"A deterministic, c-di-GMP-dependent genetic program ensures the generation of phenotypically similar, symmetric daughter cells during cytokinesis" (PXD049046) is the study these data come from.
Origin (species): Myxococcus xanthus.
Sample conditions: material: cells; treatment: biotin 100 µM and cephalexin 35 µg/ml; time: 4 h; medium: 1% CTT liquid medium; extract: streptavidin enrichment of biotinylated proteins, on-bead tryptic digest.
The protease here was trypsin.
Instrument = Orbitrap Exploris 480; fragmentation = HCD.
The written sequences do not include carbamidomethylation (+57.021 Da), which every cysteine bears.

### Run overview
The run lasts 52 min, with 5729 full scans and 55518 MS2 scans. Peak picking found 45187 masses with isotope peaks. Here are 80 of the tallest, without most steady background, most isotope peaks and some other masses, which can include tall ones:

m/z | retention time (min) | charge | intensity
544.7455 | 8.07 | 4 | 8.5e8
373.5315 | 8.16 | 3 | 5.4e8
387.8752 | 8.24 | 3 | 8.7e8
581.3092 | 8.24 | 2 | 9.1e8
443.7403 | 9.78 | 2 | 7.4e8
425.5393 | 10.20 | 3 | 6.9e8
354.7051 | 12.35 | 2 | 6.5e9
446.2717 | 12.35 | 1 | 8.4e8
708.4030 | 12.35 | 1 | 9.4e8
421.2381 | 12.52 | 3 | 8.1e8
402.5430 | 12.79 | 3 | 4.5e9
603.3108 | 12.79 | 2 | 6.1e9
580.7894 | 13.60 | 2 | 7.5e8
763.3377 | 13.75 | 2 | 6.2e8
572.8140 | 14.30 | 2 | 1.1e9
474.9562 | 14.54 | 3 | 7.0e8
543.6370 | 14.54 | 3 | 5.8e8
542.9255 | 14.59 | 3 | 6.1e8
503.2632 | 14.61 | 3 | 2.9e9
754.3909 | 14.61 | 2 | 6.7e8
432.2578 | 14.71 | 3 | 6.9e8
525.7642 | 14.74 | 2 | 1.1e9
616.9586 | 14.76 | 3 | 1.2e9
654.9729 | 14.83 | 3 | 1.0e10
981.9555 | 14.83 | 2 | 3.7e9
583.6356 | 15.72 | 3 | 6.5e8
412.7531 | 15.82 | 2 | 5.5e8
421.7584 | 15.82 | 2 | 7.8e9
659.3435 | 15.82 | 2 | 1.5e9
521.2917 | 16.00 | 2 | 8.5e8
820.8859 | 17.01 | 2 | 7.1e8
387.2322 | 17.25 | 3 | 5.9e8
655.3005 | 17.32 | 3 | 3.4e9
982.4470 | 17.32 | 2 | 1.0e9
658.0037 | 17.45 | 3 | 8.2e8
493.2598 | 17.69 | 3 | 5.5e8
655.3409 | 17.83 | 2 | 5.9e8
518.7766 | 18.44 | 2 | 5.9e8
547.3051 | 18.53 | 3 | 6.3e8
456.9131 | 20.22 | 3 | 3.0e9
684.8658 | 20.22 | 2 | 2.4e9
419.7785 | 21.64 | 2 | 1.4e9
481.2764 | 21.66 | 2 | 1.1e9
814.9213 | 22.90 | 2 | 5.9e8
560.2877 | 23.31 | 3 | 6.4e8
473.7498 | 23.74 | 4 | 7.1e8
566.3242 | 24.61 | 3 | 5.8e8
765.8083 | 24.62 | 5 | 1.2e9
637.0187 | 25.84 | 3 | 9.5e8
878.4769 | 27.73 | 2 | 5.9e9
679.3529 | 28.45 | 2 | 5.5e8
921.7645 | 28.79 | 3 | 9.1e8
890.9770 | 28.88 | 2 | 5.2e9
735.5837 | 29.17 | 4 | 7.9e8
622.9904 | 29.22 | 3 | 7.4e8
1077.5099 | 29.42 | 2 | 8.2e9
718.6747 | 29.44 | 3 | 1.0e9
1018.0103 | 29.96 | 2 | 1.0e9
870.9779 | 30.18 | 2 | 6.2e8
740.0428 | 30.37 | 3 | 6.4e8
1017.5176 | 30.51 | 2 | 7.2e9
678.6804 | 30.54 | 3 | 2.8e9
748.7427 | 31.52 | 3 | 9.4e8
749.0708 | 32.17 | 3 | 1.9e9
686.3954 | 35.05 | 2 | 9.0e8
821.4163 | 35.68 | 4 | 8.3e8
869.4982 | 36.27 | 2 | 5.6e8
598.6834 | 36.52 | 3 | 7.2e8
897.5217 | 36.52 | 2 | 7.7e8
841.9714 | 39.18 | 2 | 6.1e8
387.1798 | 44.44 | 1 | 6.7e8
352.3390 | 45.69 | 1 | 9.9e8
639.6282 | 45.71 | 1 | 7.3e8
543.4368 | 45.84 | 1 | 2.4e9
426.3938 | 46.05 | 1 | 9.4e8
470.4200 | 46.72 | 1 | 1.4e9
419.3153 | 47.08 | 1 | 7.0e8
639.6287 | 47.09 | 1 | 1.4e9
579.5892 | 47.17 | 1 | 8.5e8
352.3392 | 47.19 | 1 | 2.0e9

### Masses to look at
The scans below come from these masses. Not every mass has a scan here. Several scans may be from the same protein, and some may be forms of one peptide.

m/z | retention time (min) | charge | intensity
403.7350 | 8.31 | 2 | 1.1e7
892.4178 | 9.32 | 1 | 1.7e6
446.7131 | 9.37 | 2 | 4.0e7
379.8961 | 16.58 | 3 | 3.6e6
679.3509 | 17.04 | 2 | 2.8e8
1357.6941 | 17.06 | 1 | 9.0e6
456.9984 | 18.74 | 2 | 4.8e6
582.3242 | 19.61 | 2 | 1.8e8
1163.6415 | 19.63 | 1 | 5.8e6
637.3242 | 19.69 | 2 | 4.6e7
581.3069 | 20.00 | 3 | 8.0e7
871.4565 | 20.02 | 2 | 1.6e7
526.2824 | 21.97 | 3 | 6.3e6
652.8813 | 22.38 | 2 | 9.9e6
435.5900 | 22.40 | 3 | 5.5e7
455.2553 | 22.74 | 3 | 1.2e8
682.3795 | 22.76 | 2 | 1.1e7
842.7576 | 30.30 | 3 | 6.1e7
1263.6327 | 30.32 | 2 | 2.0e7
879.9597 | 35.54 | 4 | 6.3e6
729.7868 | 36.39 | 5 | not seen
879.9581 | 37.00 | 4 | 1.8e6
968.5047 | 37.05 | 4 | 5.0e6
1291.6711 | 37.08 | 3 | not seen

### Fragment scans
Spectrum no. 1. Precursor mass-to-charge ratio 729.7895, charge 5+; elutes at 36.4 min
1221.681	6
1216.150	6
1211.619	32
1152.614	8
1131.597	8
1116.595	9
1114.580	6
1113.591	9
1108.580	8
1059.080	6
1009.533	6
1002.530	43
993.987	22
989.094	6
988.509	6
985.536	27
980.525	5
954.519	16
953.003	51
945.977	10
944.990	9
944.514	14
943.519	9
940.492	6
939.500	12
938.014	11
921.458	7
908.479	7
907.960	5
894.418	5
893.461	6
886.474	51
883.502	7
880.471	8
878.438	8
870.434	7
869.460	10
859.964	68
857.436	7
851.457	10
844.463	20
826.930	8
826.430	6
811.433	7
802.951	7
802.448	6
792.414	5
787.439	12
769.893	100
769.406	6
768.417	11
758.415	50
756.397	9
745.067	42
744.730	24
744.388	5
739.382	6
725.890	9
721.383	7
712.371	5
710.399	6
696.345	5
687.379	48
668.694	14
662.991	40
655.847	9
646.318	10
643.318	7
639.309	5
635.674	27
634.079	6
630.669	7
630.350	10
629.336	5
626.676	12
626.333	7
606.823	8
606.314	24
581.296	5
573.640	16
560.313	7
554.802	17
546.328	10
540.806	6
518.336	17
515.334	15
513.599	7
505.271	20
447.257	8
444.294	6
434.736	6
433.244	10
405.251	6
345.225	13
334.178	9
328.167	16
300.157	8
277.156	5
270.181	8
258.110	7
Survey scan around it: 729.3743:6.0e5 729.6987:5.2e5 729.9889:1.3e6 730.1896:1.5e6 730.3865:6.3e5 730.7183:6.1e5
Candidate: KGVTLLHVDREVANADWVLDAAGTQVQAGDAVVAR (0.99)
Peaks accounted for: 345.225 = y3; 444.294 = y4; 515.334 = y5; 630.350 = y6; 687.379 = y7; 758.415 = y8; 886.474 = y9; 985.536 = y10; 1113.591 = y11; 802.448 = b15²⁺; 859.964 = b16²⁺; 573.640 = b16³⁺; 953.003 = b17²⁺; 635.674 = b17³⁺; 1002.530 = b18²⁺; 668.694 = b18³⁺; 1059.080 = b19²⁺; 1116.595 = b20²⁺; 744.730 = b20³⁺; 768.417 = b21³⁺; 1216.150 = b23²⁺; 869.460 = y9-NH3; 434.736 = y9-H2O²⁺; 851.457 = b16-NH3²⁺; 258.110 = internal DAA; 270.181 = internal AVV; 300.157 = internal EVA; 745.067 = b20³⁺ M+1; 802.951 = b15²⁺ M+1

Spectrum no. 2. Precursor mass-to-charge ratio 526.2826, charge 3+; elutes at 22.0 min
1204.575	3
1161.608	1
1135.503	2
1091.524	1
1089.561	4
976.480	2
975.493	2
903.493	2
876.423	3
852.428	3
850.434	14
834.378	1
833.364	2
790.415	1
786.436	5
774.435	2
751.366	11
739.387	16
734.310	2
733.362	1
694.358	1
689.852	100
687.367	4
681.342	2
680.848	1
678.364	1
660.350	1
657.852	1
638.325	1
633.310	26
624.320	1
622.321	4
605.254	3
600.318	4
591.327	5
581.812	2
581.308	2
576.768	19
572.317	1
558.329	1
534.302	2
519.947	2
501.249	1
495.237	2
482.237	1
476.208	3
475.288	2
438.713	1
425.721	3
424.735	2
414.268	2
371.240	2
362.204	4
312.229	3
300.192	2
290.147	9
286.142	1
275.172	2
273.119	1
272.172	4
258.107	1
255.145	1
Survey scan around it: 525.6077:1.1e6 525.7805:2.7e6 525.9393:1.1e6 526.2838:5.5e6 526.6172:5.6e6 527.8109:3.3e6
Candidate: VVLLYRVEEGEDR (0.99)
Peaks accounted for: 290.147 = y2; 476.208 = y4; 605.254 = y5; 833.364 = y7; 495.237 = y8²⁺; 576.768 = y9²⁺; 633.310 = y10²⁺; 689.852 = y11²⁺; 739.387 = y12²⁺; 312.229 = b3; 273.119 = y2-NH3; 1135.503 = y9-NH3; 680.848 = y11-H2O²⁺; 681.342 = y11-NH3²⁺
Looks chimeric with: SLVEM(+15.99)LSAGK, charge 2, m/z 525.78; its peaks: 275.172 = y3; 300.192 = b3; 362.204 = y4; 475.288 = y5; 622.321 = y6; 751.366 = y7; 850.434 = y8

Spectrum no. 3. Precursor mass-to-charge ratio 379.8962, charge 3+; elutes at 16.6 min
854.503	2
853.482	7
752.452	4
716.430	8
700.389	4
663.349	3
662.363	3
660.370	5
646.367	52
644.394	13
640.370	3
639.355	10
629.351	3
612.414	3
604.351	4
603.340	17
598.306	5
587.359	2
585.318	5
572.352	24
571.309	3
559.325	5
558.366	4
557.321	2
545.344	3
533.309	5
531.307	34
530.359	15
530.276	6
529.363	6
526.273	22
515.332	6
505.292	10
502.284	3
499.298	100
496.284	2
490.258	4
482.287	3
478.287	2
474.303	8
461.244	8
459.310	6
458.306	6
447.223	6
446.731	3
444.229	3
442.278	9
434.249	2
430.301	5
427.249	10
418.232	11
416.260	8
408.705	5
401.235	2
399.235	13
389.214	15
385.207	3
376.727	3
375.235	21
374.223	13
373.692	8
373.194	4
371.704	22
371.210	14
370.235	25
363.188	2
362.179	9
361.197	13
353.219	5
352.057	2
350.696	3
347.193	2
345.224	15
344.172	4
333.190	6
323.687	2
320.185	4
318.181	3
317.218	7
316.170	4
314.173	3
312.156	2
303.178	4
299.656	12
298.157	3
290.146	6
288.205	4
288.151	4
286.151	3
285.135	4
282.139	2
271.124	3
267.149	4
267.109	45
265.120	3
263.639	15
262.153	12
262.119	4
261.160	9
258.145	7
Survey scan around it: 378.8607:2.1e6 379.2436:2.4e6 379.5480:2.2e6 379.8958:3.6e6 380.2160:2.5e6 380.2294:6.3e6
Candidate: KGVTLLHVDR (0.99)
Peaks accounted for: 290.146 = y2; 389.214 = y3; 526.273 = y4; 263.639 = y4²⁺; 639.355 = y5; 320.185 = y5²⁺; 752.452 = y6; 376.727 = y6²⁺; 853.482 = y7; 427.249 = y7²⁺; 505.292 = y9²⁺; 612.414 = b6; 375.235 = b7²⁺; 482.287 = b9²⁺; 371.210 = y3-H2O; 496.284 = y9-H2O²⁺; 416.260 = b8-NH3²⁺; 374.223 = parent-NH3³⁺
Looks chimeric with: IFGPVAR, charge 2, m/z 380.23; its peaks: 261.160 = b2; 318.181 = b3; 345.224 = y3; 442.278 = y4; 499.298 = y5; 646.367 = y6

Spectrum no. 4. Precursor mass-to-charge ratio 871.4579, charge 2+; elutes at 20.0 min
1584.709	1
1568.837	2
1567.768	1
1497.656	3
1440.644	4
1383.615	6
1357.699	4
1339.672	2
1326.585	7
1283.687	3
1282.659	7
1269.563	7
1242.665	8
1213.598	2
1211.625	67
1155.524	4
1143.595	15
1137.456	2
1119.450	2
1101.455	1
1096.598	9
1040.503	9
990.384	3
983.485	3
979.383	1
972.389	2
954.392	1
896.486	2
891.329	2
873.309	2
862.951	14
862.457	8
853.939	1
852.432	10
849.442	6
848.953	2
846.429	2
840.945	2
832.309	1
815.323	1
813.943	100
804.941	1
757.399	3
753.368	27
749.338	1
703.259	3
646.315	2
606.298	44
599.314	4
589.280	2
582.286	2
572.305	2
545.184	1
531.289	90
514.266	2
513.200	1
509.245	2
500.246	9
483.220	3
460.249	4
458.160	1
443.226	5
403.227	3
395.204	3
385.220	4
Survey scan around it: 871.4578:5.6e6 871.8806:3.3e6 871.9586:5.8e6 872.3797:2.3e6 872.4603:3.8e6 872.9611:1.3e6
Candidate: DLRDVPTVTVDAPSTR (0.99)
Peaks accounted for: 460.249 = y4; 531.289 = y5; 646.315 = y6; 846.429 = y8; 1143.595 = y11; 572.305 = y11²⁺; 1242.665 = y12; 1357.699 = y13; 757.399 = y14²⁺; 813.943 = y15²⁺; 385.220 = b3; 500.246 = b4; 599.314 = b5; 896.486 = b8; 1096.598 = b10; 1211.625 = b11; 1282.659 = b12; 443.226 = y4-NH3; 514.266 = y5-NH3; 1339.672 = y13-H2O; 804.941 = y15-H2O²⁺; 483.220 = b4-NH3; 582.286 = b5-NH3; 862.457 = parent-H2O²⁺; 862.951 = parent-NH3²⁺

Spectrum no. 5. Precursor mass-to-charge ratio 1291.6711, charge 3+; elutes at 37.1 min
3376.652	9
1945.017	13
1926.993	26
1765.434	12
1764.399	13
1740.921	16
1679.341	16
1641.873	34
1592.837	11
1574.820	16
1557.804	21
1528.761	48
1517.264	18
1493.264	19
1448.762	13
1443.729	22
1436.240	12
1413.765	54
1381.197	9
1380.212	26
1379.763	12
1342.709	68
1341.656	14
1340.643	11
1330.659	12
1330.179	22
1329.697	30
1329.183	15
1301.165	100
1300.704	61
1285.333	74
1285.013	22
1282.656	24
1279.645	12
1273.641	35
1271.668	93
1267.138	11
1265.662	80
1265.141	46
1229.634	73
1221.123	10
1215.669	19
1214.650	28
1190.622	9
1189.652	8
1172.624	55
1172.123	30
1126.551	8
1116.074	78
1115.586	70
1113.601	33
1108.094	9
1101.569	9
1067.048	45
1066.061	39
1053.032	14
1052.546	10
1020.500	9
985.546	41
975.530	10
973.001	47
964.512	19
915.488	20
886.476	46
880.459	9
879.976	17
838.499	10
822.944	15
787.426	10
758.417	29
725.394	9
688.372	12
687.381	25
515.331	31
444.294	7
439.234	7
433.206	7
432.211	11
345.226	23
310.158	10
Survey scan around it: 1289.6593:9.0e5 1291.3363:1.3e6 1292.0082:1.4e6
Candidate: K(+226.08)GVTLLHVDREVANADWVLDAAGTQVQAGDAVVAR as its M+2 isotope (0.90)
Peaks accounted for: 345.226 = y3; 444.294 = y4; 515.331 = y5; 687.381 = y7; 758.417 = y8; 886.476 = y9; 985.546 = y10; 1113.601 = y11; 1214.650 = y12; 1271.668 = y13; 1342.709 = y14; 1413.765 = y15; 1528.761 = y16; 1641.873 = y17; 1740.921 = y18; 1926.993 = y19; 1517.264 = y29²⁺; 725.394 = b5; 838.499 = b6; 975.530 = b7; 1189.652 = b9; 787.426 = b12²⁺; 822.944 = b13²⁺; 879.976 = b14²⁺; 915.488 = b15²⁺; 1945.017 = b16; 973.001 = b16²⁺; 1066.061 = b17²⁺; 1115.586 = b18²⁺; 1172.123 = b19²⁺; 1229.634 = b20²⁺; 1265.141 = b21²⁺; 1329.183 = b23²⁺; 1443.729 = b25²⁺; 1493.264 = b26²⁺; 1592.837 = b28²⁺; 1172.624 = b9-NH3; 1221.123 = b20-NH3²⁺; 1285.013 = parent-H2O³⁺; 1285.333 = parent-NH3³⁺

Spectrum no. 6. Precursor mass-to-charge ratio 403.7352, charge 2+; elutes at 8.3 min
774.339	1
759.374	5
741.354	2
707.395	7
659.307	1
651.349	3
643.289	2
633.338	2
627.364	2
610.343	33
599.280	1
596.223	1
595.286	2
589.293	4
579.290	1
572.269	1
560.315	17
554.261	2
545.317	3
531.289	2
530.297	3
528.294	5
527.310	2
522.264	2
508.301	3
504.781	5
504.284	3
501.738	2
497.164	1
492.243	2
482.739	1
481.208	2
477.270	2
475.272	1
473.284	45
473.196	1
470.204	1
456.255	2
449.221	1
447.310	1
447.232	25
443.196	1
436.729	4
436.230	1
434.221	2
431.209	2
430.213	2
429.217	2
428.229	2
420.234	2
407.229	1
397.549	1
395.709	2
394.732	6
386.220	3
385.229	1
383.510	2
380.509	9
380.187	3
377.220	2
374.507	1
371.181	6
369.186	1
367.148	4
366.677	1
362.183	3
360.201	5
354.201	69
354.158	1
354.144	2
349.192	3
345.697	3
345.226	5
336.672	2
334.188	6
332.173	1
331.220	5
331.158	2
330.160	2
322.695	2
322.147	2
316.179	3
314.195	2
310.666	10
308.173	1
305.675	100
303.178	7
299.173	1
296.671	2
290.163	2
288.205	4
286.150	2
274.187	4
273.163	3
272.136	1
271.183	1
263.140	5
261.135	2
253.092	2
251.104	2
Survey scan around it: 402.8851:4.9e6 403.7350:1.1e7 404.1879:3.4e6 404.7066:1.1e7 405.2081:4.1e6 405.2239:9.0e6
Candidate: VPHAVGAR (0.90)
Peaks accounted for: 303.178 = y3; 473.284 = y5; 610.343 = y6; 305.675 = y6²⁺; 707.395 = y7; 354.201 = y7²⁺; 334.188 = b3; 286.150 = y3-NH3; 456.255 = y5-NH3; 316.179 = b3-H2O; 394.732 = parent-H2O²⁺; 299.173 = internal AVGA; 308.173 = internal HAV

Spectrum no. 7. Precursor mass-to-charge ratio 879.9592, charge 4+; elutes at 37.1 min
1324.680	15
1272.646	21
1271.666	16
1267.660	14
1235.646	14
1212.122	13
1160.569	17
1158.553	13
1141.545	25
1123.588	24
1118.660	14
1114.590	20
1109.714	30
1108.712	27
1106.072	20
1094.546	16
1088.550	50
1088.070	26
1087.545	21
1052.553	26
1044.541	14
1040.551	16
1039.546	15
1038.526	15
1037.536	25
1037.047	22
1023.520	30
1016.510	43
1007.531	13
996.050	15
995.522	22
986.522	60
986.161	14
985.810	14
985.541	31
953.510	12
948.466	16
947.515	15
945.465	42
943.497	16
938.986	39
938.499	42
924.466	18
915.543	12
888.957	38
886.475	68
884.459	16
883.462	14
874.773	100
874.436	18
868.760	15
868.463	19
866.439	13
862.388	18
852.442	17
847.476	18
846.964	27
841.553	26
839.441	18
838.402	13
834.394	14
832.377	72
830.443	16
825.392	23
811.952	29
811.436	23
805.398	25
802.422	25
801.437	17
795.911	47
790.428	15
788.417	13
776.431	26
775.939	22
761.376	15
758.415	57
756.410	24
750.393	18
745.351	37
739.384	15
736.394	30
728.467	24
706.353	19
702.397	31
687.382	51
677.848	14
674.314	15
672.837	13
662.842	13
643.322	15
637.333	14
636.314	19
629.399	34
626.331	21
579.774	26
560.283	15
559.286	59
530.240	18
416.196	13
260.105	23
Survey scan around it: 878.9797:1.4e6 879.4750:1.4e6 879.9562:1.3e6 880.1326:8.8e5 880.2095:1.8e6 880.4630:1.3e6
Compared with scan 1, the neutral mass is about 128.10 Da lighter. The peaks in common include that scan's y7, y8, y9 and y10. Moved by the same mass, divided by the ion's charge: scan 1's b16²⁺ to 795.911 (b15²⁺ here), b17²⁺ to 888.957 (b16²⁺ here), b18²⁺ to 938.499 (b17²⁺ here), b20²⁺ to 1052.553 (b19²⁺ here).
Candidate: GVTLLHVDREVANADWVLDAAGTQVQAGDAVVAR (0.90)
Peaks accounted for: 687.382 = y7; 758.415 = y8; 886.475 = y9; 985.541 = y10; 1271.666 = y13; 795.911 = b15²⁺; 888.957 = b16²⁺; 938.499 = b17²⁺; 1052.553 = b19²⁺; 1088.070 = b20²⁺; 1123.588 = b21²⁺; 868.463 = y9-H2O; 1324.680 = y14-H2O; 662.842 = y14-H2O²⁺; 986.522 = b18-NH3²⁺; 1114.590 = b21-H2O²⁺
Looks chimeric with: LILRPPLAEDLDGFAALSADPESAR, charge 3, m/z 879.80; its peaks: 559.286 = y5; 674.314 = y6; 745.351 = y7; 832.377 = y8; 945.465 = y9; 1016.510 = y10; 1087.545 = y11; 1118.660 = b10

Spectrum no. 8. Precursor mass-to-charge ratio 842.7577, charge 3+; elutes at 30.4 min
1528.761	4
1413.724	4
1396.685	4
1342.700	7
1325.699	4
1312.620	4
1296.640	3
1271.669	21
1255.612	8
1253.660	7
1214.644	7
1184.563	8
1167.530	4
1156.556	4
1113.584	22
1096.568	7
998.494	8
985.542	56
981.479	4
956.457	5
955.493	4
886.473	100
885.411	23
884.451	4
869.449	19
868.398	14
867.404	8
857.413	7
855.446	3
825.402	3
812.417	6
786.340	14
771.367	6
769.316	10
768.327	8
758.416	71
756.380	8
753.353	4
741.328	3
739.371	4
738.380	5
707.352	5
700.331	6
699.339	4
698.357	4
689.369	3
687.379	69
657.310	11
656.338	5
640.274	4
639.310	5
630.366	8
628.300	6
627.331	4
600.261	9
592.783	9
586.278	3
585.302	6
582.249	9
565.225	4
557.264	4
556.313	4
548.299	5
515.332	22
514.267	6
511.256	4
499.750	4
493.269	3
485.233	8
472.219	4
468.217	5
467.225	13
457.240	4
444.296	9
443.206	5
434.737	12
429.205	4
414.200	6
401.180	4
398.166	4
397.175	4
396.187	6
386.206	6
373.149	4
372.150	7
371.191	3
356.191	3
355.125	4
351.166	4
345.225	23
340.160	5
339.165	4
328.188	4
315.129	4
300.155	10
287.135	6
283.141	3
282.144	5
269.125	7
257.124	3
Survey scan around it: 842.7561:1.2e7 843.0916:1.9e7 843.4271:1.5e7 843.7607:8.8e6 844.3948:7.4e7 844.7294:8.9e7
Relative to scan 7, this peptide measures about 990.56 Da lighter. The peaks in common include that scan's y7, y8, y9, y10 and y13.
Candidate: EVANADWVLDAAGTQVQAGDAVVAR (0.99)
Peaks accounted for: 345.225 = y3; 444.296 = y4; 515.332 = y5; 630.366 = y6; 687.379 = y7; 758.416 = y8; 886.473 = y9; 985.542 = y10; 493.269 = y10²⁺; 1113.584 = y11; 1214.644 = y12; 1271.669 = y13; 1342.700 = y14; 1413.724 = y15; 1528.761 = y16; 300.155 = b3; 414.200 = b4; 485.233 = b5; 600.261 = b6; 786.340 = b7; 885.411 = b8; 998.494 = b9; 1184.563 = b11; 1255.612 = b12; 1312.620 = b13; 371.191 = y8-NH3²⁺; 869.449 = y9-NH3; 434.737 = y9-H2O²⁺; 1096.568 = y11-NH3; 548.299 = y11-H2O²⁺; 1253.660 = y13-H2O; 627.331 = y13-H2O²⁺; 1325.699 = y14-NH3; 698.357 = y15-H2O²⁺; 756.380 = y16-NH3²⁺; 812.417 = y17-H2O²⁺; 955.493 = y19-NH3²⁺; 282.144 = b3-H2O; 396.187 = b4-H2O; 397.175 = b4-NH3; 467.225 = b5-H2O; 468.217 = b5-NH3; 582.249 = b6-H2O; 768.327 = b7-H2O; 769.316 = b7-NH3; 867.404 = b8-H2O; 868.398 = b8-NH3; 981.479 = b9-NH3; 1167.530 = b11-NH3; 457.240 = a5; 857.413 = a8; 1156.556 = a11; 257.124 = internal ANA; 269.125 = internal GTQ-H2O; 287.135 = internal GTQ; 315.129 = internal DAAG; 328.188 = internal VLD; 356.191 = internal QVQ; 372.150 = internal ANAD; 373.149 = internal ADW; 401.180 = internal DWV; 472.219 = internal ADWV; 514.267 = internal DWVL

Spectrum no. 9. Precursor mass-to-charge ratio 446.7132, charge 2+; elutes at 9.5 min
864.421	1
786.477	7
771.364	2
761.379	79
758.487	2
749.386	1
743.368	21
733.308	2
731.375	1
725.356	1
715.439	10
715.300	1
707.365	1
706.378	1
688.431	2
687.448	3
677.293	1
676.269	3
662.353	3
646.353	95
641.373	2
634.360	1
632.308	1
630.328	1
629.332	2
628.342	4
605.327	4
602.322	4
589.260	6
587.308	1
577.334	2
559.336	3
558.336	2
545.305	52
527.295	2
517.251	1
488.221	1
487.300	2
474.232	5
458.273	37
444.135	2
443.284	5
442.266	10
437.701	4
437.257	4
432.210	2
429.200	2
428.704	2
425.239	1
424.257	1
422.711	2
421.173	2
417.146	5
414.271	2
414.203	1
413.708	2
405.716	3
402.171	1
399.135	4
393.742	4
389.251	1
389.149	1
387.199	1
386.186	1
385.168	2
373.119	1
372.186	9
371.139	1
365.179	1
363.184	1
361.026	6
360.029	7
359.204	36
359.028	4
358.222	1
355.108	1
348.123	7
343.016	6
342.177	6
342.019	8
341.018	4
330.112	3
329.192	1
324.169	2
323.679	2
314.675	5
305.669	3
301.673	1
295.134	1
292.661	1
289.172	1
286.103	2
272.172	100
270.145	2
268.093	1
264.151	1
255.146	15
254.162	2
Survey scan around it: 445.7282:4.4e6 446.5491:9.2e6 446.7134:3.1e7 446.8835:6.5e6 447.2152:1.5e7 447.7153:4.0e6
Candidate: MDTSVSPR (0.99)
Peaks accounted for: 272.172 = y2; 359.204 = y3; 458.273 = y4; 545.305 = y5; 646.353 = y6; 323.679 = y6²⁺; 761.379 = y7; 348.123 = b3; 254.162 = y2-H2O; 255.146 = y2-NH3; 342.177 = y3-NH3; 527.295 = y5-H2O; 264.151 = y5-H2O²⁺; 628.342 = y6-H2O; 629.332 = y6-NH3; 314.675 = y6-H2O²⁺; 743.368 = y7-H2O; 372.186 = y7-H2O²⁺; 330.112 = b3-H2O; 417.146 = b4-H2O
Looks chimeric with: KIAEYGSDSDPR, charge 3, m/z 446.55; its peaks: 387.199 = y3; 442.266 = b4; 474.232 = y4; 589.260 = y5; 605.327 = b5; 662.353 = b6; 733.308 = y7; 749.386 = b7

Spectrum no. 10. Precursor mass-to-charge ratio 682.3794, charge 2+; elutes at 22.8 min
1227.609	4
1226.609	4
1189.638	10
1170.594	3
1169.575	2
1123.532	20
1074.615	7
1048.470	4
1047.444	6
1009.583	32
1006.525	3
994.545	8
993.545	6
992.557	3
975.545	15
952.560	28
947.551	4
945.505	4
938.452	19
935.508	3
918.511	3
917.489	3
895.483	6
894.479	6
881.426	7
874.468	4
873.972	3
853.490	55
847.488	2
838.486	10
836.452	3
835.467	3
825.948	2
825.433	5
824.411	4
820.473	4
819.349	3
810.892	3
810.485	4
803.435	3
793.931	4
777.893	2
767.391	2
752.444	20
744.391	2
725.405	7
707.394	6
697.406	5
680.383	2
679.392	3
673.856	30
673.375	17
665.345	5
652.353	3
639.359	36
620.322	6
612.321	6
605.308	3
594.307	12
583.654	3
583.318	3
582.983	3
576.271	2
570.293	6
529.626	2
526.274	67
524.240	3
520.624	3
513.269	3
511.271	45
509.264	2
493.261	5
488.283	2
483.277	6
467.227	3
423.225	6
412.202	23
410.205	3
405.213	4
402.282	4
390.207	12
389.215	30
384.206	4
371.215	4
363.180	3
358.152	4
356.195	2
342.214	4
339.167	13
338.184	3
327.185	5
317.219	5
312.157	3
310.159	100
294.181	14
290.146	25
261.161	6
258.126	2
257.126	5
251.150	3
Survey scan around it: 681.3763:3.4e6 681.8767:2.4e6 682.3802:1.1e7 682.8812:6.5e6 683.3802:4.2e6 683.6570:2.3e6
Compared with scan 3, the neutral mass is about 226.08 Da heavier. Shared peaks include that scan's y2, y3, y4, y5, y6 and y7. Moved by the same mass: scan 3's b6 to 838.486.
Candidate: K(+226.08)GVTLLHVDR (0.90)
Peaks accounted for: 290.146 = y2; 389.215 = y3; 526.274 = y4; 639.359 = y5; 752.444 = y6; 853.490 = y7; 952.560 = y8; 1009.583 = y9; 412.202 = b2; 511.271 = b3; 612.321 = b4; 725.405 = b5; 838.486 = b6; 975.545 = b7; 1074.615 = b8; 1189.638 = b9; 992.557 = y9-NH3; 493.261 = b3-H2O; 594.307 = b4-H2O; 707.394 = b5-H2O; 820.473 = b6-H2O; 327.185 = a1; 384.206 = a2; 483.277 = a3; 697.406 = a5; 947.551 = a7; 673.375 = parent-H2O²⁺; 251.150 = internal LH

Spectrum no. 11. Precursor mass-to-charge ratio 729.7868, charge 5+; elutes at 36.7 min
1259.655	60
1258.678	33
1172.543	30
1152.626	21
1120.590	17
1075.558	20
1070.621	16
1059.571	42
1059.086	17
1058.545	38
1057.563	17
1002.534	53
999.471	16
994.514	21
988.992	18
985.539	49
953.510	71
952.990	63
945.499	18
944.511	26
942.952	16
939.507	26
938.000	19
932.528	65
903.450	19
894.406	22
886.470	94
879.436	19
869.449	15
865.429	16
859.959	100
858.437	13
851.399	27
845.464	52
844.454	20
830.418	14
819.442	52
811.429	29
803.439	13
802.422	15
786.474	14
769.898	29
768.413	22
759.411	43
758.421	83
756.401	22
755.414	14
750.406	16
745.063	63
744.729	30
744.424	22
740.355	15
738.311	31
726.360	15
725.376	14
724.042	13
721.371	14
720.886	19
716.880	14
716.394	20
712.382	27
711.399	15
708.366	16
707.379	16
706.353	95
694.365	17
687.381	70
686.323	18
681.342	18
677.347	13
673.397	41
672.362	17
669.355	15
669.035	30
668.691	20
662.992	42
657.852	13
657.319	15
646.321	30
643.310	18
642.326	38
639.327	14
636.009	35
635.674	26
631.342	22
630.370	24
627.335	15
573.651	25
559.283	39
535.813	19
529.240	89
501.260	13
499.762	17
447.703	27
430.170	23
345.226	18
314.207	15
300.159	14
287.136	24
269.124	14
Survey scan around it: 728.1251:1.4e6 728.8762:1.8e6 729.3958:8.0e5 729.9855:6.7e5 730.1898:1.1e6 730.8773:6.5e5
The same precursor as scan 1 and at about the same time. Shared peaks include that scan's b19²⁺, b20³⁺, b21³⁺, y3, y7, y8, y9 and y10.
Candidate: KGVTLLHVDREVANADWVLDAAGTQVQAGDAVVAR (0.90)
Peaks accounted for: 345.226 = y3; 687.381 = y7; 758.421 = y8; 886.470 = y9; 985.539 = y10; 707.379 = y15²⁺; 859.959 = b16²⁺; 573.651 = b16³⁺; 952.990 = b17²⁺; 635.674 = b17³⁺; 1002.534 = b18²⁺; 668.691 = b18³⁺; 1059.086 = b19²⁺; 744.729 = b20³⁺; 768.413 = b21³⁺; 669.355 = y7-H2O; 869.449 = y9-NH3; 627.335 = y13-H2O²⁺; 269.124 = internal GTQ-H2O; 287.136 = internal GTQ; 300.159 = internal EVA; 314.207 = internal VTL; 636.009 = b17³⁺ M+1; 745.063 = b20³⁺ M+1

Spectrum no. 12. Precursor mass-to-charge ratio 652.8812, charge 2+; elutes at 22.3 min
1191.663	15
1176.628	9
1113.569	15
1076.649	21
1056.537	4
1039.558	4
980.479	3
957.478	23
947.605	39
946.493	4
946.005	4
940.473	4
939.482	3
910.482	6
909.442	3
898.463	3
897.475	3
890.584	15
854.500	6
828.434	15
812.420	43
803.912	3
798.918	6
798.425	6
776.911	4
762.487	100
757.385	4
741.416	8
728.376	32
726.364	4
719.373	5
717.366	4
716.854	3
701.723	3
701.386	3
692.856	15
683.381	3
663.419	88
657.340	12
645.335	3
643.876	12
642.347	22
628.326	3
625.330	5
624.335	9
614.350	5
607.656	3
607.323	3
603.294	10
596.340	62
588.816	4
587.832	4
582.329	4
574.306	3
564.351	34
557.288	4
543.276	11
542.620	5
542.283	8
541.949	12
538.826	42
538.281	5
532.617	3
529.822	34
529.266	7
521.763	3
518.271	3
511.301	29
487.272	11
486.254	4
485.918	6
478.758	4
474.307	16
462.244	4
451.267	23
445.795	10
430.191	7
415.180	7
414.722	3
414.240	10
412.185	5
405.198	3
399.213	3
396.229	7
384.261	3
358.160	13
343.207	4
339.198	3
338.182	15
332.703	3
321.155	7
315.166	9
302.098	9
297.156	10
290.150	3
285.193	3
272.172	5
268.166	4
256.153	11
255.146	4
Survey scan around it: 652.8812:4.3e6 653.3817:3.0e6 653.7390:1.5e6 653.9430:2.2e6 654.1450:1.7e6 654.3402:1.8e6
Candidate: IDEGKVVLLYR (0.99)
Peaks accounted for: 338.182 = y2; 451.267 = y3; 564.351 = y4; 663.419 = y5; 762.487 = y6; 890.584 = y7; 445.795 = y7²⁺; 947.605 = y8; 474.307 = y8²⁺; 1076.649 = y9; 538.826 = y9²⁺; 1191.663 = y10; 596.340 = y10²⁺; 358.160 = b3; 415.180 = b4; 543.276 = b5; 642.347 = b6; 741.416 = b7; 854.500 = b8; 321.155 = y2-NH3; 529.822 = y9-H2O²⁺; 587.832 = y10-NH3²⁺; 624.335 = b6-H2O; 614.350 = a6; 643.876 = parent-H2O²⁺; 285.193 = internal GKV; 297.156 = internal EGK-H2O; 302.098 = internal DEG; 315.166 = internal EGK; 384.261 = internal GKVV; 430.191 = internal DEGK

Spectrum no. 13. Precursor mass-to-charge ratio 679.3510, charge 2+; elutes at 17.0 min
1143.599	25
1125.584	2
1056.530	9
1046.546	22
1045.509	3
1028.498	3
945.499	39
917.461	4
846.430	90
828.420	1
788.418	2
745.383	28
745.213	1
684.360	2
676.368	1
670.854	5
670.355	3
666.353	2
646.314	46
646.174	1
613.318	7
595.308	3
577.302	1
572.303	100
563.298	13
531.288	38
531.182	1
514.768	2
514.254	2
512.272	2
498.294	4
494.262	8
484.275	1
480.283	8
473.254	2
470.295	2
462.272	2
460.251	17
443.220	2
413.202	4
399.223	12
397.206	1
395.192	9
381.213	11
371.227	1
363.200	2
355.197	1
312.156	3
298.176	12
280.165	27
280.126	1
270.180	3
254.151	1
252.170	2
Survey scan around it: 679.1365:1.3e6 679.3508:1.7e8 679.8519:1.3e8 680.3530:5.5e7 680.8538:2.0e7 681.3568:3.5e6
Relative to scan 4, this peptide measures about 384.21 Da lighter. The peaks in common include that scan's y4, y5, y6, y8, y11 and y11²⁺. Moved by the same mass: scan 4's b8 to 512.272 (b5 here).
Candidate: DVPTVTVDAPSTR (0.99)
Peaks accounted for: 363.200 = y3; 460.251 = y4; 531.288 = y5; 646.314 = y6; 745.383 = y7; 846.430 = y8; 945.499 = y9; 473.254 = y9²⁺; 1046.546 = y10; 1143.599 = y11; 572.303 = y11²⁺; 312.156 = b3; 413.202 = b4; 512.272 = b5; 613.318 = b6; 443.220 = y4-NH3; 828.420 = y8-H2O; 514.768 = y10-H2O²⁺; 1125.584 = y11-H2O; 563.298 = y11-H2O²⁺; 395.192 = b4-H2O; 494.262 = b5-H2O; 595.308 = b6-H2O; 484.275 = a5; 280.165 = internal VPT-H2O; 298.176 = internal VPT; 399.223 = internal PTVT; 498.294 = internal PTVTV

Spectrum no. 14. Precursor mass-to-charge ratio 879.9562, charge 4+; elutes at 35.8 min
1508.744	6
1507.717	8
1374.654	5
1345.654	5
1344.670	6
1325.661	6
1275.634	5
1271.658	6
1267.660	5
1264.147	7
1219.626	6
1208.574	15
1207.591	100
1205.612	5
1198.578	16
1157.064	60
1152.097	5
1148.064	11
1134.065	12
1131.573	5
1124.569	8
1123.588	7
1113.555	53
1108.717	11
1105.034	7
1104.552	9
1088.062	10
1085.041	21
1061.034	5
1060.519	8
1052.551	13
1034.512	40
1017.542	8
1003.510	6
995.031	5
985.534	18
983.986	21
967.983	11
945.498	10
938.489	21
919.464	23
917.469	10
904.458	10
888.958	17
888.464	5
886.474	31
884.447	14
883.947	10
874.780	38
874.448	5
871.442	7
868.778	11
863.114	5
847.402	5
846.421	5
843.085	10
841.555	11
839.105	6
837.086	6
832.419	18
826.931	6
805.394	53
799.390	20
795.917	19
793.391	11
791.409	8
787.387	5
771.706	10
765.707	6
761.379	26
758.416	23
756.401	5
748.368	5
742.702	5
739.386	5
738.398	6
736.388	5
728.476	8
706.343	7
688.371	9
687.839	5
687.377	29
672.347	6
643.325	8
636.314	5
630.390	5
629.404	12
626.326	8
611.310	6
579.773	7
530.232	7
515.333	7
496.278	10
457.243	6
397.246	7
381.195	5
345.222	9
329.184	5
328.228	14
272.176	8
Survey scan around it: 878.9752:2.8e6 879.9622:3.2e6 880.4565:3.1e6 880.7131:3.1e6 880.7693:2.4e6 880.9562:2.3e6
The same precursor as scan 7. Shared peaks include that scan's b19²⁺, b20²⁺, b21²⁺, y7, y8, y9, y10 and y13.
Candidate: GVTLLHVDREVANADWVLDAAGTQVQAGDAVVAR (0.90)
Peaks accounted for: 345.222 = y3; 515.333 = y5; 687.377 = y7; 758.416 = y8; 886.474 = y9; 985.534 = y10; 1271.658 = y13; 496.278 = b9²⁺; 738.398 = b14²⁺; 795.917 = b15²⁺; 888.958 = b16²⁺; 938.489 = b17²⁺; 995.031 = b18²⁺; 1052.551 = b19²⁺; 1088.062 = b20²⁺; 1123.588 = b21²⁺; 1152.097 = b22²⁺; 1325.661 = y14-NH3; 1105.034 = y22-H2O²⁺; 1508.744 = y29-NH3²⁺; 787.387 = b15-NH3²⁺; 329.184 = internal TQV; 457.243 = internal TQVQ

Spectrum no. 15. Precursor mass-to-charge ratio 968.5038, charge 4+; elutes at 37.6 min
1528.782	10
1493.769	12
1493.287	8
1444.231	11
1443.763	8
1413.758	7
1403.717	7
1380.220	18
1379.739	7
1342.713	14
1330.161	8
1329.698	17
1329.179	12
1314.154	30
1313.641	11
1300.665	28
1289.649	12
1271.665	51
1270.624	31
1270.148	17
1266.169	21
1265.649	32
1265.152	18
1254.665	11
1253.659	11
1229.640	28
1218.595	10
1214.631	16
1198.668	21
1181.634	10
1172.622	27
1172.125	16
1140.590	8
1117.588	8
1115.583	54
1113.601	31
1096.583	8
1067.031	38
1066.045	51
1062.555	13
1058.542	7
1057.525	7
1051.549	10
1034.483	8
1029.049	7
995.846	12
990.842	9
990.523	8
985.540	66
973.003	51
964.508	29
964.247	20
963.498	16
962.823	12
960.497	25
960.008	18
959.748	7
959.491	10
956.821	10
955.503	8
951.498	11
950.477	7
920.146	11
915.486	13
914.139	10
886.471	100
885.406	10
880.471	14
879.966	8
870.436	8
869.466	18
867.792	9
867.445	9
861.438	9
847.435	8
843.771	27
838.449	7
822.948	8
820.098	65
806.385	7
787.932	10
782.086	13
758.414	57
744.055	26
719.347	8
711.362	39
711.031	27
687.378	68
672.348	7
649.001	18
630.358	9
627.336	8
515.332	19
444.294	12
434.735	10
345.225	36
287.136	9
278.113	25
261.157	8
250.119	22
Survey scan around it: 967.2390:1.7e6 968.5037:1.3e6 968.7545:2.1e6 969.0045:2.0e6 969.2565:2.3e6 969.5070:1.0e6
Compared with scan 1, this peptide measures about 226.07 Da heavier. The peaks in common include scan 1's y4, y5, y6, y7, y8, y9, y10 and y11. Shifted by that mass, divided by the ion's charge: scan 1's b15²⁺ to 915.486, b16²⁺ to 973.003, b16³⁺ to 649.001, b17²⁺ to 1066.045, b17³⁺ to 711.031.
Candidate: K(+226.08)GVTLLHVDREVANADWVLDAAGTQVQAGDAVVAR (0.85)
Peaks accounted for: 345.225 = y3; 444.294 = y4; 515.332 = y5; 630.358 = y6; 687.378 = y7; 758.414 = y8; 886.471 = y9; 985.540 = y10; 1113.601 = y11; 1214.631 = y12; 1271.665 = y13; 1342.713 = y14; 1413.758 = y15; 1528.782 = y16; 822.948 = b13²⁺; 879.966 = b14²⁺; 915.486 = b15²⁺; 973.003 = b16²⁺; 649.001 = b16³⁺; 1066.045 = b17²⁺; 711.031 = b17³⁺; 1115.583 = b18²⁺; 744.055 = b18³⁺; 1172.125 = b19²⁺; 1229.640 = b20²⁺; 820.098 = b20³⁺; 1265.152 = b21²⁺; 843.771 = b21³⁺; 1300.665 = b22²⁺; 867.445 = b22³⁺; 1329.179 = b23²⁺; 920.146 = b24³⁺; 962.823 = b25³⁺; 1493.287 = b26²⁺; 995.846 = b26³⁺; 434.735 = y9-H2O²⁺; 1096.583 = y11-NH3; 1253.659 = y13-H2O; 1254.665 = y13-NH3; 627.336 = y13-H2O²⁺; 955.503 = y19-NH3²⁺; 1140.590 = y23-H2O²⁺; 1172.622 = b9-NH3; 964.508 = b16-NH3²⁺; 1057.525 = b17-NH3²⁺; 964.247 = parent-NH3⁴⁺; 287.136 = internal GTQ; 711.362 = b17³⁺ M+1; 880.471 = b14²⁺ M+1; 1265.649 = b21²⁺ M+1

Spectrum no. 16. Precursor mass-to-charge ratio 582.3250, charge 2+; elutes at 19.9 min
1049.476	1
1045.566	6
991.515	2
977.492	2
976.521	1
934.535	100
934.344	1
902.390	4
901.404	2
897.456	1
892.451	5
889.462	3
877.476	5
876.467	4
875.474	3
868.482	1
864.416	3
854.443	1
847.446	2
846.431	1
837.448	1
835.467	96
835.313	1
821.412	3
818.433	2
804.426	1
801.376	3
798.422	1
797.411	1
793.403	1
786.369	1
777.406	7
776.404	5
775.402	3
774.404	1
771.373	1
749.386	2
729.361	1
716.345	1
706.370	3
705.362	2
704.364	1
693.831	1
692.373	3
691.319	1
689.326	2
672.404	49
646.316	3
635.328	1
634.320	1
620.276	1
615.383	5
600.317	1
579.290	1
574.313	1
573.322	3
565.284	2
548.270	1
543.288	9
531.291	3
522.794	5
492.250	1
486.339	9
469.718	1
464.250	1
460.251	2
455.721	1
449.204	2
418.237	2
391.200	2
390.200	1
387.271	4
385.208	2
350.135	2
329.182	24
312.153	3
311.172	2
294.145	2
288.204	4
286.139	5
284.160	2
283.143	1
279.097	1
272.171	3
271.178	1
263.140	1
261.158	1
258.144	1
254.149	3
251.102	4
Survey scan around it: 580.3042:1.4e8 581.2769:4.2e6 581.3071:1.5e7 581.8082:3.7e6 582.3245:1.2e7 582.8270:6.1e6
Candidate: TQVYGEVVLR (0.99)
Peaks accounted for: 288.204 = y2; 387.271 = y3; 486.339 = y4; 615.383 = y5; 672.404 = y6; 835.467 = y7; 418.237 = y7²⁺; 934.535 = y8; 329.182 = b3; 492.250 = b4; 271.178 = y2-NH3; 818.433 = y7-NH3; 1045.566 = y9-NH3; 522.794 = y9-H2O²⁺; 311.172 = b3-H2O; 312.153 = b3-NH3; 464.250 = a4; 573.322 = parent-H2O²⁺; 263.140 = internal VY; 286.139 = internal GEV; 350.135 = internal YGE; 385.208 = internal GEVV; 391.200 = internal QVY; 449.204 = internal VYGE
Looks chimeric with: DLRDVPTVTVDAPSTR, charge 3, m/z 581.31; its peaks: 460.251 = y4; 531.291 = y5; 646.316 = y6; 797.411 = b7; 846.431 = y8

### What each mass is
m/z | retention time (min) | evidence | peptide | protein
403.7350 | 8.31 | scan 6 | VPHAVGAR | exoribonuclease II (Q1DGB6)
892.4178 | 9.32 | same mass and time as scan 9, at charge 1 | MDTSVSPR | exoribonuclease II (Q1DGB6)
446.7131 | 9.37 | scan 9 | MDTSVSPR | exoribonuclease II (Q1DGB6)
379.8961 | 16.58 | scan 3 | KGVTLLHVDR | exoribonuclease II (Q1DGB6)
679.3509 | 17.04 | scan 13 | DVPTVTVDAPSTR | exoribonuclease II (Q1DGB6)
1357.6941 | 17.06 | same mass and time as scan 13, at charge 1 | DVPTVTVDAPSTR | exoribonuclease II (Q1DGB6)
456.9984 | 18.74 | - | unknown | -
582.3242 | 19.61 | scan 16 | TQVYGEVVLR | exoribonuclease II (Q1DGB6)
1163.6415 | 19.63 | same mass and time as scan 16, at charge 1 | TQVYGEVVLR | exoribonuclease II (Q1DGB6)
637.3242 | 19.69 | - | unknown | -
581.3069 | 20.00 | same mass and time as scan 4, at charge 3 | DLRDVPTVTVDAPSTR | exoribonuclease II (Q1DGB6)
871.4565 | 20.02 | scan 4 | DLRDVPTVTVDAPSTR | exoribonuclease II (Q1DGB6)
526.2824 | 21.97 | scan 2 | VVLLYRVEEGEDR | exoribonuclease II (Q1DGB6)
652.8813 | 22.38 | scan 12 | IDEGKVVLLYR | exoribonuclease II (Q1DGB6)
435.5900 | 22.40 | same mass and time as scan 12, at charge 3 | IDEGKVVLLYR | exoribonuclease II (Q1DGB6)
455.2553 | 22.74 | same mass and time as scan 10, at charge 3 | K(+226.08)GVTLLHVDR | exoribonuclease II (Q1DGB6)
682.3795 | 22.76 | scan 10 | K(+226.08)GVTLLHVDR | exoribonuclease II (Q1DGB6)
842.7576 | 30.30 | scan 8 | EVANADWVLDAAGTQVQAGDAVVAR | exoribonuclease II (Q1DGB6)
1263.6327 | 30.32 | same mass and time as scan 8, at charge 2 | EVANADWVLDAAGTQVQAGDAVVAR | exoribonuclease II (Q1DGB6)
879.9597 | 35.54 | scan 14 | GVTLLHVDREVANADWVLDAAGTQVQAGDAVVAR | exoribonuclease II (Q1DGB6)
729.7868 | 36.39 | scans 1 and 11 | KGVTLLHVDREVANADWVLDAAGTQVQAGDAVVAR | exoribonuclease II (Q1DGB6)
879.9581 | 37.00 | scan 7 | GVTLLHVDREVANADWVLDAAGTQVQAGDAVVAR | exoribonuclease II (Q1DGB6)
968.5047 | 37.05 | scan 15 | K(+226.08)GVTLLHVDREVANADWVLDAAGTQVQAGDAVVAR | exoribonuclease II (Q1DGB6)
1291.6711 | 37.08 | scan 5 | K(+226.08)GVTLLHVDREVANADWVLDAAGTQVQAGDAVVAR as its M+2 isotope | exoribonuclease II (Q1DGB6)

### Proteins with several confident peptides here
- Scans 1, 2, 3, 4, 5, 6, 7, 8, 9, 10, 11, 12, 13, 14, 15 and 16: 11 peptides of exoribonuclease II (MXAN_0024, Q1DGB6). These scans cover residues 1-8, 78-140, 169-176 and 178-193 of its 631 residues.